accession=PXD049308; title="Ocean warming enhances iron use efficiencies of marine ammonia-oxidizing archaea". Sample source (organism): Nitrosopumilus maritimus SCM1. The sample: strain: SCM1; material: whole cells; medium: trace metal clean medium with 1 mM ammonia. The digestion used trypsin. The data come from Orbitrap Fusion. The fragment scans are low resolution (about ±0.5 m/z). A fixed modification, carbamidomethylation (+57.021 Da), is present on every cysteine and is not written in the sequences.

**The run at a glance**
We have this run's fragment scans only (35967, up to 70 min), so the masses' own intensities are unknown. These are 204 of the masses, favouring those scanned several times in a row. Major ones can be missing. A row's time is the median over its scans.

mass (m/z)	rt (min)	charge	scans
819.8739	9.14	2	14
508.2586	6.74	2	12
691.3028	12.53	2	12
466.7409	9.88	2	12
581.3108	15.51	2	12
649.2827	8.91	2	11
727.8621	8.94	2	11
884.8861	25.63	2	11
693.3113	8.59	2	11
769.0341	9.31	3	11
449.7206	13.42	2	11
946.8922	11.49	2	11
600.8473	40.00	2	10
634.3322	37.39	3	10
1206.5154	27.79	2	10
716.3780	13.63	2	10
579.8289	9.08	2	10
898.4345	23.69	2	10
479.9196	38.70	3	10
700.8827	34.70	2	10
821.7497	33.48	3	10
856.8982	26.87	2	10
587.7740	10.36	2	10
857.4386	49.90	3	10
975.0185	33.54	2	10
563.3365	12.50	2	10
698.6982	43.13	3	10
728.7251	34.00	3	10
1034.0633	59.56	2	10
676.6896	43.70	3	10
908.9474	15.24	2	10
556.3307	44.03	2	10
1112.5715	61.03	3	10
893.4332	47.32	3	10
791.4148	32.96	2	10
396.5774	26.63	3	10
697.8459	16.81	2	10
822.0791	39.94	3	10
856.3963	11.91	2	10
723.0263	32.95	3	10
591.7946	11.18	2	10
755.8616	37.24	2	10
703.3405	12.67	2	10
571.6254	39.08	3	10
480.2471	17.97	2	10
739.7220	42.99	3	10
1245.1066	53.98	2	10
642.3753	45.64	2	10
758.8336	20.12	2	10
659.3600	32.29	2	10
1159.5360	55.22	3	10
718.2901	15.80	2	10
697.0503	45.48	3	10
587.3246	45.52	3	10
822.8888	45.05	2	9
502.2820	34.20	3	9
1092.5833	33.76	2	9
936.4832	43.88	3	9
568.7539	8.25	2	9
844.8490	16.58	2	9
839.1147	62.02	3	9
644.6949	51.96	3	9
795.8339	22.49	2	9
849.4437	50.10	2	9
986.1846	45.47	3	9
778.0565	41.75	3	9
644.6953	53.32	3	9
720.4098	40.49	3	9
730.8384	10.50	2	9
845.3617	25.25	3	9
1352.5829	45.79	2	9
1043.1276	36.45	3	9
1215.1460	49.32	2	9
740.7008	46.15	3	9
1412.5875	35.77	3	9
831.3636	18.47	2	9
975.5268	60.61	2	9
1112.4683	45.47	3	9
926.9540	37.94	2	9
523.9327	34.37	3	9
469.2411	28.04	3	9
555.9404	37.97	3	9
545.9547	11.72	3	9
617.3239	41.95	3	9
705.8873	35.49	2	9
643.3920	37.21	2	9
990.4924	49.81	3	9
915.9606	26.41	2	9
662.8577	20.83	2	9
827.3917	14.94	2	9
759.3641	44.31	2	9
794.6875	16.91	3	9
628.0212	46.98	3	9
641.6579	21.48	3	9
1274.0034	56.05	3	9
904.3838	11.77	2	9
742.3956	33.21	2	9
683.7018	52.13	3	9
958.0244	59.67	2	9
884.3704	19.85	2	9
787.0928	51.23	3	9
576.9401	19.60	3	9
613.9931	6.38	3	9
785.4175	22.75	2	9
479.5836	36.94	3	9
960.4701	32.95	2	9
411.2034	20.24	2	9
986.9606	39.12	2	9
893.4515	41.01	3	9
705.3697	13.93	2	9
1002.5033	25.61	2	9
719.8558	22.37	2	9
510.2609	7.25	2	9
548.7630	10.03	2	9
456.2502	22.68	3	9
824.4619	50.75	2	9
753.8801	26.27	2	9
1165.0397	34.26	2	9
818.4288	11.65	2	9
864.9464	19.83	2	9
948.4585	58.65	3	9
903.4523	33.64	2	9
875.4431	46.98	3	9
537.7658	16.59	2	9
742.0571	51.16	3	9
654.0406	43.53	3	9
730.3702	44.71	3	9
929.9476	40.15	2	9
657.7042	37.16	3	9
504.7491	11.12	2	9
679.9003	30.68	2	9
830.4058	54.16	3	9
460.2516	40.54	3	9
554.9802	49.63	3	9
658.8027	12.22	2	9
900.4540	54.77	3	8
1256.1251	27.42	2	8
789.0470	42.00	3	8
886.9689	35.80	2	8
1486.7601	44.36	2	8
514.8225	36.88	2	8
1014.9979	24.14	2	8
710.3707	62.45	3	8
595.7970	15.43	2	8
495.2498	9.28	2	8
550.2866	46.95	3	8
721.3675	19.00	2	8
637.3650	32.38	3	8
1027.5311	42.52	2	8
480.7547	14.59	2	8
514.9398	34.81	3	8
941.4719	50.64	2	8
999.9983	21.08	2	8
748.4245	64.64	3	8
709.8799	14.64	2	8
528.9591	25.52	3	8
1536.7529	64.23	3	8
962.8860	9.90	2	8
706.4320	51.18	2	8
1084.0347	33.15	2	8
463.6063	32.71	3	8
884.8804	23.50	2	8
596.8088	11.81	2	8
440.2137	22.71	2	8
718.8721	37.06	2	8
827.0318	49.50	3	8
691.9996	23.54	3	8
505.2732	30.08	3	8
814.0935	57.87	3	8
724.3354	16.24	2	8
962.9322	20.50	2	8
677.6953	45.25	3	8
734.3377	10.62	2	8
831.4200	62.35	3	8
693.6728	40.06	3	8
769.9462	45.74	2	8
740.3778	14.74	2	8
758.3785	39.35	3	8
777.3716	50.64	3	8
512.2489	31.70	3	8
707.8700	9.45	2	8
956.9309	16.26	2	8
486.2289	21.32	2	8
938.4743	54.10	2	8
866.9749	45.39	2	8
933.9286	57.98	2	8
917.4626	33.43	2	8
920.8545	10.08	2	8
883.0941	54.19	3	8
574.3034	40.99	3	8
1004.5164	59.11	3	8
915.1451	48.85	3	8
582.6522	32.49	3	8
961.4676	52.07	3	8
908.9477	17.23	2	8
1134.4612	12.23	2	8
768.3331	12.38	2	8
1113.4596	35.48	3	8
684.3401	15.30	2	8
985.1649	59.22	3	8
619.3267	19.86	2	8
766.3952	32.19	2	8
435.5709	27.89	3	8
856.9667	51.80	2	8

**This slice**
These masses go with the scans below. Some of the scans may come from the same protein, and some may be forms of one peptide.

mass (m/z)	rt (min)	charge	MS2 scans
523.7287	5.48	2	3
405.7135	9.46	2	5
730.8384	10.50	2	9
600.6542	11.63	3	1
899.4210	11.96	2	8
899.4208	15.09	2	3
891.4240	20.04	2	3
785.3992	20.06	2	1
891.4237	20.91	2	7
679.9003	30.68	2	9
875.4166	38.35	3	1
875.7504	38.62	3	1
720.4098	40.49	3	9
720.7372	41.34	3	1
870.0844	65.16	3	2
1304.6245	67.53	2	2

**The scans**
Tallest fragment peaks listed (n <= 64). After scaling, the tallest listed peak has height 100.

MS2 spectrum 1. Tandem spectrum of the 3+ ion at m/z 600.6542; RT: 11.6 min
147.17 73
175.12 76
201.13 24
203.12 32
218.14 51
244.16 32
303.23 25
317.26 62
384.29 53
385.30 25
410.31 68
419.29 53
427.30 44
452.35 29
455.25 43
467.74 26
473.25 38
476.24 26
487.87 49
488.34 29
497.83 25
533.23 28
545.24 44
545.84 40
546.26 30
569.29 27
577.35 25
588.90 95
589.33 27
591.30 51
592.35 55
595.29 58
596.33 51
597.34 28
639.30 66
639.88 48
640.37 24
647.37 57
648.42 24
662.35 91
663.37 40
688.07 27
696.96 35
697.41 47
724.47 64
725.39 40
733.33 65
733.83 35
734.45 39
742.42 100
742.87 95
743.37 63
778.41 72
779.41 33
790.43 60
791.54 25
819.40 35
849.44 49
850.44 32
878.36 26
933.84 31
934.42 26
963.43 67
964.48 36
Peak labels: y1 +K 147.17, y2 +A 218.14, y3 +V 317.26, y5 +TD 533.23, y6 +N 647.37, y7 +M 778.41, y8 +A 849.44, y9 +N 963.43, b3 +INR 384.29, b6 +PDK 724.47, b7 2+ +L 419.29, b8 2+ +N 476.24, b10 2+ +AM 577.35, b13 2+ +NTD 742.42, y2-NH3 201.13, y6 M+1 648.42, y7 M+1 779.41, y8 M+1 850.44, y9 M+1 964.48
Putative peptide: INRPDKLNAMNTDVAK (prob. 99%)

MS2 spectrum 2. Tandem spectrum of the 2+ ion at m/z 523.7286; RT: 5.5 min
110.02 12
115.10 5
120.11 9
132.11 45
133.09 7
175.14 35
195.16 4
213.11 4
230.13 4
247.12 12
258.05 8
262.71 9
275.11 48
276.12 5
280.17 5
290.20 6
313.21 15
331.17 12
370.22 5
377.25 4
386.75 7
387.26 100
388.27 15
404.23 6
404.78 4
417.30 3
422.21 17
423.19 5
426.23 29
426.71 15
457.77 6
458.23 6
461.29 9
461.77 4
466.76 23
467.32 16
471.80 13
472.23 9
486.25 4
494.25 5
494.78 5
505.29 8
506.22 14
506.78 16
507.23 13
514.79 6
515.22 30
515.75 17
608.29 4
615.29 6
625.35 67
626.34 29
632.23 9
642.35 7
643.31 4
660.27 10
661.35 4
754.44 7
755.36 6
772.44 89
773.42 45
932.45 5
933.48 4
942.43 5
Peak labels: y1 +R 175.14, y2 +D 290.20, y3 +P 387.26, y4 2+ +H 262.71, y5 +T 625.35, y5 2+ 313.21, y6 +F 772.44, y6 2+ 386.75, y7 +C 932.45, y7 2+ 466.76, b2 +NC 275.11, b3 +F 422.21, b5 +TH 660.27, y3-NH3 370.22, y5-NH3 608.29, y6-H2O 754.44, b2-NH3 258.05, b3-H2O 404.23, b4-H2O 505.29, b4-NH3 506.22, b5-H2O 642.35, a2 247.12, parent-H2O 2+ 514.79, H immonium 110.02, F immonium 120.11, y3 M+1 388.27, b3 M+1 423.19, y5 M+1 626.34, b5 M+1 661.35, y6 M+1 773.42
Putative peptide: NCFTHPDR (prob. 99%)

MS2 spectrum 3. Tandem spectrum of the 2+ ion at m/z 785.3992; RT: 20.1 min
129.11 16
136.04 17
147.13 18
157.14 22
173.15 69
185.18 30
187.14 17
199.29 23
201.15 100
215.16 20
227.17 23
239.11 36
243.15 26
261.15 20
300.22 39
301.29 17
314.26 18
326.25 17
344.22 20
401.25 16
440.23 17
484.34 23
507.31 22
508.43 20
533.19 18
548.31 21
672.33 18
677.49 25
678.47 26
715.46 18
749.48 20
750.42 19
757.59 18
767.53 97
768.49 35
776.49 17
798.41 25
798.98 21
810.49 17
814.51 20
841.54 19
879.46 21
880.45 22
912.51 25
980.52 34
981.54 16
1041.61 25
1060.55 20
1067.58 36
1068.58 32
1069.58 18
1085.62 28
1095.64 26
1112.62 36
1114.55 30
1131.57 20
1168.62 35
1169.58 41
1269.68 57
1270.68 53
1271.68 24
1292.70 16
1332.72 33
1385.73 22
Peak labels: y1 +K 147.13, y4 +CTV 507.31, y6 +GI 677.49, y8 +SD 879.46, y8 2+ 440.23, y9 +T 980.52, y10 +S 1067.58, y11 +T 1168.62, y12 +T 1269.68, b2 +SL 201.15, b3 +V 300.22, b4 +T 401.25, y1-H2O 129.11, b5-H2O 484.34, b7-H2O 672.33, a2 173.15, a8 749.48, y9 M+1 981.54, y12 M+1 1270.68
Putative peptide: SLVTTSTSDGICTVK at M+1 (prob. 99%)

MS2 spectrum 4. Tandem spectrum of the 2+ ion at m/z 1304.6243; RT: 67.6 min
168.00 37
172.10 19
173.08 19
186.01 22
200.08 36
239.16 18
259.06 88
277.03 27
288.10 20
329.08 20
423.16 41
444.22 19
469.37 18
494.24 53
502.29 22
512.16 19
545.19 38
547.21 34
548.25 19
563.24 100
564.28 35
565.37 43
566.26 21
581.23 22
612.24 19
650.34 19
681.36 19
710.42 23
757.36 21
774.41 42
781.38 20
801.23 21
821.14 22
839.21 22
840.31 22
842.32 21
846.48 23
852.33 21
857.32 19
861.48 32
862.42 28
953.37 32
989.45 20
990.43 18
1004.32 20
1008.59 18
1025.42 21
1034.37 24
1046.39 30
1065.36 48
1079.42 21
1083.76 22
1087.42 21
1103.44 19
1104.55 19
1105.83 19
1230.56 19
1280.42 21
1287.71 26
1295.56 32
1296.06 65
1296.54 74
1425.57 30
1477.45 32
Peak labels: y2 +IR 288.10, y4 +CD 563.24, y5 +S 650.34, y6 +M 781.38, y13 1425.57, b7 681.36, b4-NH3 423.16, b5-NH3 494.24, b6-NH3 565.37, y7 or b9 852.33, parent-H2O 2+ 1295.56, parent-NH3 2+ 1296.54, y4 M+1 564.28, b6-NH3 M+1 566.26
Putative peptide: QPTIAAVNGFALGGGCELAMSCDIR (prob. 90%)

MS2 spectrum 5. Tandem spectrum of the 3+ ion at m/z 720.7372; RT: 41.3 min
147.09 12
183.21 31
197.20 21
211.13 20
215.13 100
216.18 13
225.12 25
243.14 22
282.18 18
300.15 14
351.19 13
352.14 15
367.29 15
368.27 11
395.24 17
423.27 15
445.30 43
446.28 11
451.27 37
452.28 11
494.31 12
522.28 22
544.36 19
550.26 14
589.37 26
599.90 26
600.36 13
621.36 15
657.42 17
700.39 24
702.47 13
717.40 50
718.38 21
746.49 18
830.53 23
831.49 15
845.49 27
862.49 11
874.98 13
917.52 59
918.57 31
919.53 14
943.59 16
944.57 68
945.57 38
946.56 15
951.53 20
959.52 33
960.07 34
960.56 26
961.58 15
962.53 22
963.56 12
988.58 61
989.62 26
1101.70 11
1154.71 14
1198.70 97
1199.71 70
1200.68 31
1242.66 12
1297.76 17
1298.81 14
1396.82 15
Peak labels: y1 +K 147.09, y5 589.37, y6 +Q 717.40, y7 +L 830.53, y8 +S 917.52, y9 +A 988.58, y10 +L 1101.70, y11 +P 1198.70, y11 2+ 599.90, y12 +V 1297.76, y13 +V 1396.82, y17 3+ 621.36, y18 2+ +G 959.52, b2 +EI 243.14, b3 +G 300.15, b9 962.53, y6-NH3 700.39, b2-H2O 225.12, b3-H2O 282.18, b4-H2O 395.24, b5-H2O 494.31, b7-H2O 746.49, b8-H2O 845.49, b9-H2O 944.57, b11-H2O 1154.71, a2 215.13, y6 M+1 718.38, y7 M+1 831.49, y8 M+1 918.57, b9-H2O M+1 945.57, b9 M+1 963.56, y9 M+1 989.62, y11 M+1 1199.71, y12 M+1 1298.81
Putative peptide: EIGLVN[+0.9840]HVVPLASLQEEALK (prob. 85%)

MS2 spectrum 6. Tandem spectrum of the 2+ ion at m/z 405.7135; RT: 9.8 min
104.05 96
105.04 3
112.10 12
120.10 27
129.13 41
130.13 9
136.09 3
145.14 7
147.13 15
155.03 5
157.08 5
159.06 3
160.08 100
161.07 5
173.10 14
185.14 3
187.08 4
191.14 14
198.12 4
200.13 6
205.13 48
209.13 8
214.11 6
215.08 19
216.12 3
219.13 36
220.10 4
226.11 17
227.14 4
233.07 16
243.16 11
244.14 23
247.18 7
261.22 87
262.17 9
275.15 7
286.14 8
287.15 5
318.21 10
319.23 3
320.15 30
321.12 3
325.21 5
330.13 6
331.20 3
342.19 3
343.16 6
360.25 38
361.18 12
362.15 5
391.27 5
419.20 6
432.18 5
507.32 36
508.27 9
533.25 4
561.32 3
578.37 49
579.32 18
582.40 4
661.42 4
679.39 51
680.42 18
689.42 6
Peak labels: y1 +K 147.13, y2 +N 261.22, y3 +V 360.25, y4 +F 507.32, y5 +A 578.37, y6 +T 679.39, b2 +MT 233.07, y1-H2O 129.13, y2-H2O 243.16, y2-NH3 244.14, y3-H2O 342.19, y5-NH3 561.32, y6-H2O 661.42, b2-H2O 215.08, b3-H2O 286.14, a2 205.13, F immonium 120.10, y3 M+1 361.18, y4 M+1 508.27, y5 M+1 579.32, y6 M+1 680.42
Putative peptide: MTAFVNK (prob. 99%)

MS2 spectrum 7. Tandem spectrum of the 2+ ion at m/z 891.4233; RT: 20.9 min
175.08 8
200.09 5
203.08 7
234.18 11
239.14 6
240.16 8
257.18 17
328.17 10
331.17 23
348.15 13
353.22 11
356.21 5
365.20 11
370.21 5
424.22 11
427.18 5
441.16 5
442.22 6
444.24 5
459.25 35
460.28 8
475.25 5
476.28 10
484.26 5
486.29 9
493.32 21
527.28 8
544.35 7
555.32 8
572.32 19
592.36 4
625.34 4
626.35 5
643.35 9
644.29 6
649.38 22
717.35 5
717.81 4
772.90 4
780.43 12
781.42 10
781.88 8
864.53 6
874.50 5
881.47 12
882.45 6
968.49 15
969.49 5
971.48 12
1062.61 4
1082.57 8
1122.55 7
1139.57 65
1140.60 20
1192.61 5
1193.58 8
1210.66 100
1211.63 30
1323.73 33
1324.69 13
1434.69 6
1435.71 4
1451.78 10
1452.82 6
Peak labels: y2 +SK 234.18, y3 +M 365.20, y4 +Q 493.32, y5 +V 592.36, y6 +G 649.38, y7 +M 780.43, y8 +T 881.47, y9 +S 968.49, y10 +N 1082.57, y11 +G 1139.57, y12 +A 1210.66, y13 +I 1323.73, y14 +Q 1451.78, b2 +MA 203.08, b3 +Q 331.17, b4 +Q 459.25, b5 +I 572.32, b6 +A 643.35, y3-NH3 348.15, y4-H2O 475.25, y4-NH3 476.28, y8-NH3 864.53, y11-NH3 1122.55, y12-H2O 1192.61, y12-NH3 1193.58, y14-NH3 1434.69, y14-H2O 2+ 717.35, b4-NH3 442.22, b5-NH3 555.32, b6-H2O 625.34, b6-NH3 626.35, a2 175.08, a5 544.35, b4 M+1 460.28, y9 M+1 969.49, y11 M+1 1140.60, y12 M+1 1211.63, y13 M+1 1324.69, y14-NH3 M+1 1435.71, y14 M+1 1452.82
Putative peptide: MAQQIAGNSTMGVQMSK (prob. 99%)

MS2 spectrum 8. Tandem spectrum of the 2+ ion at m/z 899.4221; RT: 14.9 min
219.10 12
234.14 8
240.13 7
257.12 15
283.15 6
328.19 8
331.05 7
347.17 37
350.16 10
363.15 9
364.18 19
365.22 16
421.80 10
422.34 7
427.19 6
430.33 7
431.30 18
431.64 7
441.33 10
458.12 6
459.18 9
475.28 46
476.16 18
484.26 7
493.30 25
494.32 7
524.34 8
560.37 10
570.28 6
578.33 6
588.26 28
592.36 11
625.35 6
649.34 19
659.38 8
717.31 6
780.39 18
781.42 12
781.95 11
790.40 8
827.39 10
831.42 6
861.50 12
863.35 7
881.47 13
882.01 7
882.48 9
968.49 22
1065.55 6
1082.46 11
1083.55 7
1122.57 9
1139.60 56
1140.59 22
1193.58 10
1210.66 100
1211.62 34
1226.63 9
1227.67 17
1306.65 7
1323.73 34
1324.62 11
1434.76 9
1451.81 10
Relative to scan 7, this peptide measures about 16.00 Da heavier. The peaks in common include that scan's y7, y8, y9, y10, y11, y12, y13 and y14. Moved by the same mass: scan 7's b2 to 219.10, b3 to 347.17, b4 to 475.28, b5 to 588.26, b6 to 659.38.
Peak labels: y2 +SK 234.14, y3 +M 365.22, y4 +Q 493.30, y5 +V 592.36, y6 +G 649.34, y7 +M 780.39, y8 +T 881.47, y8 2+ 441.33, y9 +S 968.49, y10 +N 1082.46, y11 +G 1139.60, y12 +A 1210.66, y13 +I 1323.73, y14 +Q 1451.81, y15 2+ +Q 790.40, b2 +M[+15.9949]A 219.10, b3 +Q 347.17, b4 +Q 475.28, b5 +I 588.26, b6 +A 659.38, y8-H2O 863.35, y10-NH3 1065.55, y11-NH3 1122.57, y12-NH3 1193.58, y13-NH3 1306.65, y14-NH3 1434.76, b4-NH3 458.12, a5 560.37, b4 M+1 476.16, y4 M+1 494.32, y10 M+1 1083.55, y11 M+1 1140.59, y12 M+1 1211.62, y13 M+1 1324.62
Putative peptide: M[+15.9949]AQQIAGNSTMGVQMSK (prob. 99%)

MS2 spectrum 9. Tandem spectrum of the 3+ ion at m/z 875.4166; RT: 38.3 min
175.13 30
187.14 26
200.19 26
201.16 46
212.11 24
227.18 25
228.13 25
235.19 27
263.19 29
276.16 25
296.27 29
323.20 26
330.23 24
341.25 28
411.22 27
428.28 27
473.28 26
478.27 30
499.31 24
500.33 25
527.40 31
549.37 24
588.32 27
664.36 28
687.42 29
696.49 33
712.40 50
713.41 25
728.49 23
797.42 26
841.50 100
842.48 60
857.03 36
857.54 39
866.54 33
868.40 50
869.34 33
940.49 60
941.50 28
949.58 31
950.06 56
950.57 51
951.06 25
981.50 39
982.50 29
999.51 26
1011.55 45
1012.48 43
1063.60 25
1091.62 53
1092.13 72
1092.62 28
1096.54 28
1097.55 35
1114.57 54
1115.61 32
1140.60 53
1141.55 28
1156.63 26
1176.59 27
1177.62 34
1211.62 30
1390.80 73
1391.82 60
Peak labels: y1 +R 175.13, y6 797.42, y7 +A 868.40, y8 +L 981.50, b7 2+ 341.25, b10 +NGF 999.51, b10 2+ 500.33, b7-NH3 or y11 2+ 664.36, y7 M+1 869.34
Putative peptide: QPTIAAVNGFALGGGCELAM[+15.9949]SCDIR (prob. 90%); QVTVVDEDIDPNSAEAVEYAMATR at M+1 (prob. 5%)
More than one sequence is compatible with the scan.

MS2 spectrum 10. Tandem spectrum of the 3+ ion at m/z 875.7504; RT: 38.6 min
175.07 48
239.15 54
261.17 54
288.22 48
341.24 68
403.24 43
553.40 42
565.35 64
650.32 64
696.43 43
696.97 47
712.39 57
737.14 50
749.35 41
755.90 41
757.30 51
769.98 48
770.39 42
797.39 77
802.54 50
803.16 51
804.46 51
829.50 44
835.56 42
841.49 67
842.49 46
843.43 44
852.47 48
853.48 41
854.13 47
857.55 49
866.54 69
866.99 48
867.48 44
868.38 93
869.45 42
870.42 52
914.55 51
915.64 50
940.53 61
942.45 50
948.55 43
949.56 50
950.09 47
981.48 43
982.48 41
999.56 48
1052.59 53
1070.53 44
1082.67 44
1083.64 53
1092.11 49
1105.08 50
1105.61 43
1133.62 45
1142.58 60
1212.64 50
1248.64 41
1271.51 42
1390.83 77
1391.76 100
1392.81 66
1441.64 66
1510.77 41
Peak labels: y1 +R 175.07, y2 +I 288.22, y3 +D 403.24, y5 +SC 650.32, y6 +M[+15.9949] 797.39, y7 +A 868.38, y8 +L 981.48, y13 1441.64, y24 2+ 1248.64, b9 852.47, b10 +F 999.56, b11 +A 1070.53, b19 2+ 914.55, y7 M+1 869.45
Putative peptide: QPTIAAVNGFALGGGCELAM[+15.9949]SCDIR at M+1 (prob. 99%)

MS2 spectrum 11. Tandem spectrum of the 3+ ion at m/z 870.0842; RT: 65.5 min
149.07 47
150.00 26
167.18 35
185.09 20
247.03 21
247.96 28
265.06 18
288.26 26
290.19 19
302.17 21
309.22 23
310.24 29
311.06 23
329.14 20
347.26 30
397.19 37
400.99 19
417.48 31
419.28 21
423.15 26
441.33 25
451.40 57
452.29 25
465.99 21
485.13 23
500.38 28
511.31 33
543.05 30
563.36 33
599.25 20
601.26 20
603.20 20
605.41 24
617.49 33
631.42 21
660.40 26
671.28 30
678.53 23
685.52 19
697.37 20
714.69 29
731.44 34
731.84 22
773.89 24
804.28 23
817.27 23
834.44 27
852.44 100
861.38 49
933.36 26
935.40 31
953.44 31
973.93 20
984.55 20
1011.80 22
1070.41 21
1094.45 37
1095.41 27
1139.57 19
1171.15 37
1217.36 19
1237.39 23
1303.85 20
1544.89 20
Peak labels: y2 +IR 288.26, y4 +CD 563.36, y9 1094.45, b5 511.31, b11 1070.41, b3-H2O 309.22, b3-NH3 310.24, b4-NH3 423.15, b9-H2O or y7-H2O 834.44, y7 or b9 852.44, y9 M+1 1095.41
Putative peptide: QPTIAAVNGFALGGGCELAMSCDIR (prob. 90%)

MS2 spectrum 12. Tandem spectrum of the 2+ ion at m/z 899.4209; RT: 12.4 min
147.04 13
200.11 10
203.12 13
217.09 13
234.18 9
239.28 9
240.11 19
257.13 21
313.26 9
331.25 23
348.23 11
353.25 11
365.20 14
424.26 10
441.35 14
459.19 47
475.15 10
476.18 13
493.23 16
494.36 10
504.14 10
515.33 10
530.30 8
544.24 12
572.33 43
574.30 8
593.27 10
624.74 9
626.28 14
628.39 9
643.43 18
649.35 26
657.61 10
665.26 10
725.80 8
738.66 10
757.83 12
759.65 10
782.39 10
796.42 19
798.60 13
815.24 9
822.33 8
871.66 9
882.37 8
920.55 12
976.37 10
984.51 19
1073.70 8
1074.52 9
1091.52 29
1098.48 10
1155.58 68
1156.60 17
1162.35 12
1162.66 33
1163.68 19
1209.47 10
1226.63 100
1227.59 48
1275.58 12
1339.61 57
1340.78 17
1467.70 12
The same precursor as scan 8, but 3 min earlier. A modification may sit on another residue here, which would move the fragments between the two sites. Recurring here: scan 8's y2, y3, y4 and y6.
Peak labels: y1 +K 147.04, y2 +S 234.18, y3 +M 365.20, y4 +Q 493.23, y6 +GV 649.35, y7 +M[+15.9949] 796.42, y9 +ST 984.51, y10 +N 1098.48, y11 +G 1155.58, y12 +A 1226.63, y13 +I 1339.61, y14 +Q 1467.70, y15 2+ +Q 798.60, b2 +MA 203.12, b3 +Q 331.25, b4 +Q 459.19, b5 +I 572.33, b6 +A 643.43, y3-NH3 348.23, y5-H2O 574.30, b3-H2O 313.26, b6-NH3 626.28, a5 544.24, y11 M+1 1156.60, y12 M+1 1227.59, y13 M+1 1340.78
Putative peptide: MAQQIAGNSTM[+15.9949]GVQMSK (prob. 99%)

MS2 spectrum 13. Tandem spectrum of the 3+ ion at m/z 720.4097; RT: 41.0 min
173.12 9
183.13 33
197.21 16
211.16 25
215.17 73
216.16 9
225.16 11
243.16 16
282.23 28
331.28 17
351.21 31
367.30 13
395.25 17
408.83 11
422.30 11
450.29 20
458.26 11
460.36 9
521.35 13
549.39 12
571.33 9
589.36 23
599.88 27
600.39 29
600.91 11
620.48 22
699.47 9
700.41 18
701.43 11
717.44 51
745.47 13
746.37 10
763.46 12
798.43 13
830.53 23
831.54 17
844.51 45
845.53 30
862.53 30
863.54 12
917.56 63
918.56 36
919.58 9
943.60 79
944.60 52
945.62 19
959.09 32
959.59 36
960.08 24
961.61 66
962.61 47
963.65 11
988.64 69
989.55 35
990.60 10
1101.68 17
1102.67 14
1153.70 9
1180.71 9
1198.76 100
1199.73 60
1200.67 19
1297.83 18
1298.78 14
Relative to scan 5, this peptide measures about 0.98 Da lighter. The peaks in common include scan 5's y7, y8, y9, y10, y11, y11 2+, y12 and y18 2+.
Peak labels: y3 +ALK 331.28, y4 +E 460.36, y5 +E 589.36, y6 +Q 717.44, y7 +L 830.53, y8 +S 917.56, y9 +A 988.64, y10 +L 1101.68, y11 +P 1198.76, y11 2+ 599.88, y12 +V 1297.83, y18 2+ 959.09, b2 +EI 243.16, b7 763.46, b8 +V 862.53, b9 +V 961.61, y5-H2O 571.33, y6-NH3 700.41, y11-H2O 1180.71, b2-H2O 225.16, b3-H2O 282.23, b4-H2O 395.25, b7-H2O 745.47, b8-H2O 844.51, b9-H2O 943.60, b11-H2O 1153.70, a2 215.17, b8 M+1 863.54, y8 M+1 918.56, b9-H2O M+1 944.60, b9 M+1 962.61, y9 M+1 989.55, y10 M+1 1102.67, y11 M+1 1199.73, y12 M+1 1298.78
Putative peptide: EIGLVNHVVPLASLQEEALK (prob. 99%)

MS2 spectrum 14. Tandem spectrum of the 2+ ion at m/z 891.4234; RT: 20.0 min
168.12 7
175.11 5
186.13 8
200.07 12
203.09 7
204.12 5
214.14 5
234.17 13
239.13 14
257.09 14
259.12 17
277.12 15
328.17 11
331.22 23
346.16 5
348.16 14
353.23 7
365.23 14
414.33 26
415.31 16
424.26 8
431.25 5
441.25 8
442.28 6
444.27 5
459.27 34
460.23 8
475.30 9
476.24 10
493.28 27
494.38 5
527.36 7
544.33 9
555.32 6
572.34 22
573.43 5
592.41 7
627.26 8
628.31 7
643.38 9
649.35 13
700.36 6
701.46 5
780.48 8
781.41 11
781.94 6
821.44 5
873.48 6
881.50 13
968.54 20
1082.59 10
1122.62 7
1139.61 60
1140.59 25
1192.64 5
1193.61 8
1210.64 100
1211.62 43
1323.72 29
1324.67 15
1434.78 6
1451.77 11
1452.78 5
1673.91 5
Same precursor as scan 7. Shared peaks include scan 7's y7, y8, y9, y10, y11, y12, y13 and y14.
Peak labels: y2 +SK 234.17, y3 +M 365.23, y4 +Q 493.28, y5 +V 592.41, y6 +G 649.35, y7 +M 780.48, y8 +T 881.50, y9 +S 968.54, y10 +N 1082.59, y11 +G 1139.61, y12 +A 1210.64, y13 +I 1323.72, y14 +Q 1451.77, b2 +MA 203.09, b3 +Q 331.22, b4 +Q 459.27, b5 +I 572.34, b6 +A 643.38, b7 +G 700.36, y3-NH3 348.16, y4-H2O 475.30, y11-NH3 1122.62, y12-H2O 1192.64, y12-NH3 1193.61, y14-NH3 1434.78, y15-H2O 2+ 781.41, b2-NH3 186.13, b5-NH3 555.32, a2 175.11, a4 431.25, a5 544.33, a9 873.48, b4 M+1 460.23, y4 M+1 494.38, b5 M+1 573.43, y11 M+1 1140.59, y12 M+1 1211.62, y13 M+1 1324.67, y14 M+1 1452.78
Putative peptide: MAQQIAGNSTMGVQMSK (prob. 99%)

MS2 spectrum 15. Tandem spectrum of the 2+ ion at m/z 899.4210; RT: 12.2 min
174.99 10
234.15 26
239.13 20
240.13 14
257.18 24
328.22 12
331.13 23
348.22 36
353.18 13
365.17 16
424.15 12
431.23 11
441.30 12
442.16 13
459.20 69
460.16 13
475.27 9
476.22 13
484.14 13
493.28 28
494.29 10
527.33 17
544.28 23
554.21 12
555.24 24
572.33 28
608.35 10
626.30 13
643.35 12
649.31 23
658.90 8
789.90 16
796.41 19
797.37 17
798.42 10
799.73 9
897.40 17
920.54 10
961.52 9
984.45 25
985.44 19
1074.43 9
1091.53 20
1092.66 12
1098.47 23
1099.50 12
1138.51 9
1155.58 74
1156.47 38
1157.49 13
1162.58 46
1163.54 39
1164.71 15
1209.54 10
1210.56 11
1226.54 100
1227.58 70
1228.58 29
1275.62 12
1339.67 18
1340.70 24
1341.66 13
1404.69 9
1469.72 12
The same precursor as scan 12 and at about the same time. Recurring here: scan 12's y4, y6, y7, y9, y10, y11, y12 and y13.
Peak labels: y2 +SK 234.15, y3 +M 365.17, y4 +Q 493.28, y6 +GV 649.31, y7 +M[+15.9949] 796.41, y8 +T 897.40, y9 +S 984.45, y10 +N 1098.47, y11 +G 1155.58, y12 +A 1226.54, y13 +I 1339.67, b3 +MAQ 331.13, b4 +Q 459.20, b5 +I 572.33, b6 +A 643.35, y3-NH3 348.22, y4-H2O 475.27, y4-NH3 476.22, y11-NH3 1138.51, y12-NH3 1209.54, b4-NH3 442.16, b5-H2O 554.21, b5-NH3 555.24, b6-NH3 626.30, a2 174.99, a4 431.23, a5 544.28, b4 M+1 460.16, y4 M+1 494.29, y10 M+1 1099.50, y11 M+1 1156.47, y12 M+1 1227.58
Putative peptide: MAQQIAGNSTM[+15.9949]GVQMSK (prob. 99%)

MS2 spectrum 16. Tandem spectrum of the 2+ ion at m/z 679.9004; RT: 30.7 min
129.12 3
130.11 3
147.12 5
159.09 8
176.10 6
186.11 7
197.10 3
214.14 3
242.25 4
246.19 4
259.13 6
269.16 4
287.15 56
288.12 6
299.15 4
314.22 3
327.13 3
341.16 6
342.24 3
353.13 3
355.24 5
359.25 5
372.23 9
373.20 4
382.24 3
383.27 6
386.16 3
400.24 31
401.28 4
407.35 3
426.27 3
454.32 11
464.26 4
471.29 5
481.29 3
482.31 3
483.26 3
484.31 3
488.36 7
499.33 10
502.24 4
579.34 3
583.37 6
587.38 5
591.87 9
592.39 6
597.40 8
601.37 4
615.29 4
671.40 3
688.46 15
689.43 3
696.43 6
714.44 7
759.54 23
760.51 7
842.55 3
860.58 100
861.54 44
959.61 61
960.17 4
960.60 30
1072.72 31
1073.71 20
Peak labels: y1 +K 147.12, y2 +V 246.19, y3 +L 359.25, y4 +E 488.36, y5 +V 587.38, y6 +T 688.46, y7 +A 759.54, y8 +T 860.58, y9 +V 959.61, y10 +L 1072.72, b2 +TG 159.09, b3 +Q 287.15, b4 +L 400.24, b5 +V 499.33, y1-H2O 129.12, y1-NH3 130.11, y8-H2O 842.55, y11-H2O 2+ 591.87, b3-H2O 269.16, b4-H2O 382.24, b4-NH3 383.27, b5-H2O 481.29, b6-NH3 583.37, a3 259.13, a4 372.23, b4 M+1 401.28, y6 M+1 689.43, y7 M+1 760.51, y8 M+1 861.54, y10 M+1 1073.71
Putative peptide: TGQLVTATVELVK (prob. 99%)

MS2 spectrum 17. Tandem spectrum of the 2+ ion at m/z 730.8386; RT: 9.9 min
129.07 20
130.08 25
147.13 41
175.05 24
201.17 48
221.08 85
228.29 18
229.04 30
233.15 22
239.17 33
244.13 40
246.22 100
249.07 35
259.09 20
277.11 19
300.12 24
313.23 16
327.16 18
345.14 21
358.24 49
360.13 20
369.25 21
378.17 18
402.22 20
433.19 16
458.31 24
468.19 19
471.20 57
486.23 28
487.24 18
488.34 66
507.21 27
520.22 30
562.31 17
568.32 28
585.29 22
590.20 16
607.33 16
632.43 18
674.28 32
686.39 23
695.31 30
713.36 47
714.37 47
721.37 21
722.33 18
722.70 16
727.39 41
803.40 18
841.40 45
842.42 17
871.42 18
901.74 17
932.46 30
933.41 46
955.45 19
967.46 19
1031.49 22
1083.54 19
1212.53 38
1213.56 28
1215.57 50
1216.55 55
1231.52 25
Peak labels: y1 +K 147.13, y2 +V 246.22, y5 +NDD 590.20, y6 +H 727.39, y7 +N 841.40, y9 +EL 1083.54, y10 +E 1212.53, b2 +TF 249.07, b3 +E 378.17, b4 +E 507.21, b7 +LNH 871.42, b10 +NDD 1215.57, y1-H2O 129.07, y1-NH3 130.08, y4-H2O 458.31, b3-H2O 360.13, b8-H2O 967.46, a2 221.08, y7 M+1 842.42, y10 M+1 1213.56
Putative peptide: TFEELNHNDDVK (prob. 99%)

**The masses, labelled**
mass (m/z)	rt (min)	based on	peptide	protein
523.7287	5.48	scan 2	NCFTHPDR	Enoyl-CoA hydratase/isomerase (A9A2G5)
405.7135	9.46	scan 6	MTAFVNK	Enoyl-CoA hydratase/isomerase (A9A2G5)
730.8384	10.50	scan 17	TFEELNHNDDVK	Enoyl-CoA hydratase/isomerase (A9A2G5)
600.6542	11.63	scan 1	INRPDKLNAMNTDVAK	Enoyl-CoA hydratase/isomerase (A9A2G5)
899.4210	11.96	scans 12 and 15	MAQQIAGNSTM[+15.9949]GVQMSK	Enoyl-CoA hydratase/isomerase (A9A2G5)
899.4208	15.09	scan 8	M[+15.9949]AQQIAGNSTMGVQMSK	Enoyl-CoA hydratase/isomerase (A9A2G5)
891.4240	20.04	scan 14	MAQQIAGNSTMGVQMSK	Enoyl-CoA hydratase/isomerase (A9A2G5)
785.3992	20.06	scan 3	SLVTTSTSDGICTVK at M+1	Enoyl-CoA hydratase/isomerase (A9A2G5)
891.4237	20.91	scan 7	MAQQIAGNSTMGVQMSK	Enoyl-CoA hydratase/isomerase (A9A2G5)
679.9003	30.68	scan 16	TGQLVTATVELVK	Enoyl-CoA hydratase/isomerase (A9A2G5)
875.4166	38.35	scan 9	QPTIAAVNGFALGGGCELAM[+15.9949]SCDIR	Enoyl-CoA hydratase/isomerase (A9A2G5)
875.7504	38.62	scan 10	QPTIAAVNGFALGGGCELAM[+15.9949]SCDIR at M+1	Enoyl-CoA hydratase/isomerase (A9A2G5)
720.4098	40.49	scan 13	EIGLVNHVVPLASLQEEALK	Enoyl-CoA hydratase/isomerase (A9A2G5)
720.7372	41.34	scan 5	EIGLVN[+0.9840]HVVPLASLQEEALK	Enoyl-CoA hydratase/isomerase (A9A2G5)
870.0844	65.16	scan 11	QPTIAAVNGFALGGGCELAMSCDIR	Enoyl-CoA hydratase/isomerase (A9A2G5)
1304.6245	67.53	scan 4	QPTIAAVNGFALGGGCELAMSCDIR	Enoyl-CoA hydratase/isomerase (A9A2G5)

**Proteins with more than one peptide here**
- Scans 1, 2, 3, 4, 5, 6, 7, 8, 9, 10, 11, 12, 13, 14, 15, 16 and 17: 9 peptides of Enoyl-CoA hydratase/isomerase (Nmar_1308, A9A2G5). These scans cover residues 2-32, 37-48, 83-120, 173-209, 233-240 and 244-250 of its 253 residues.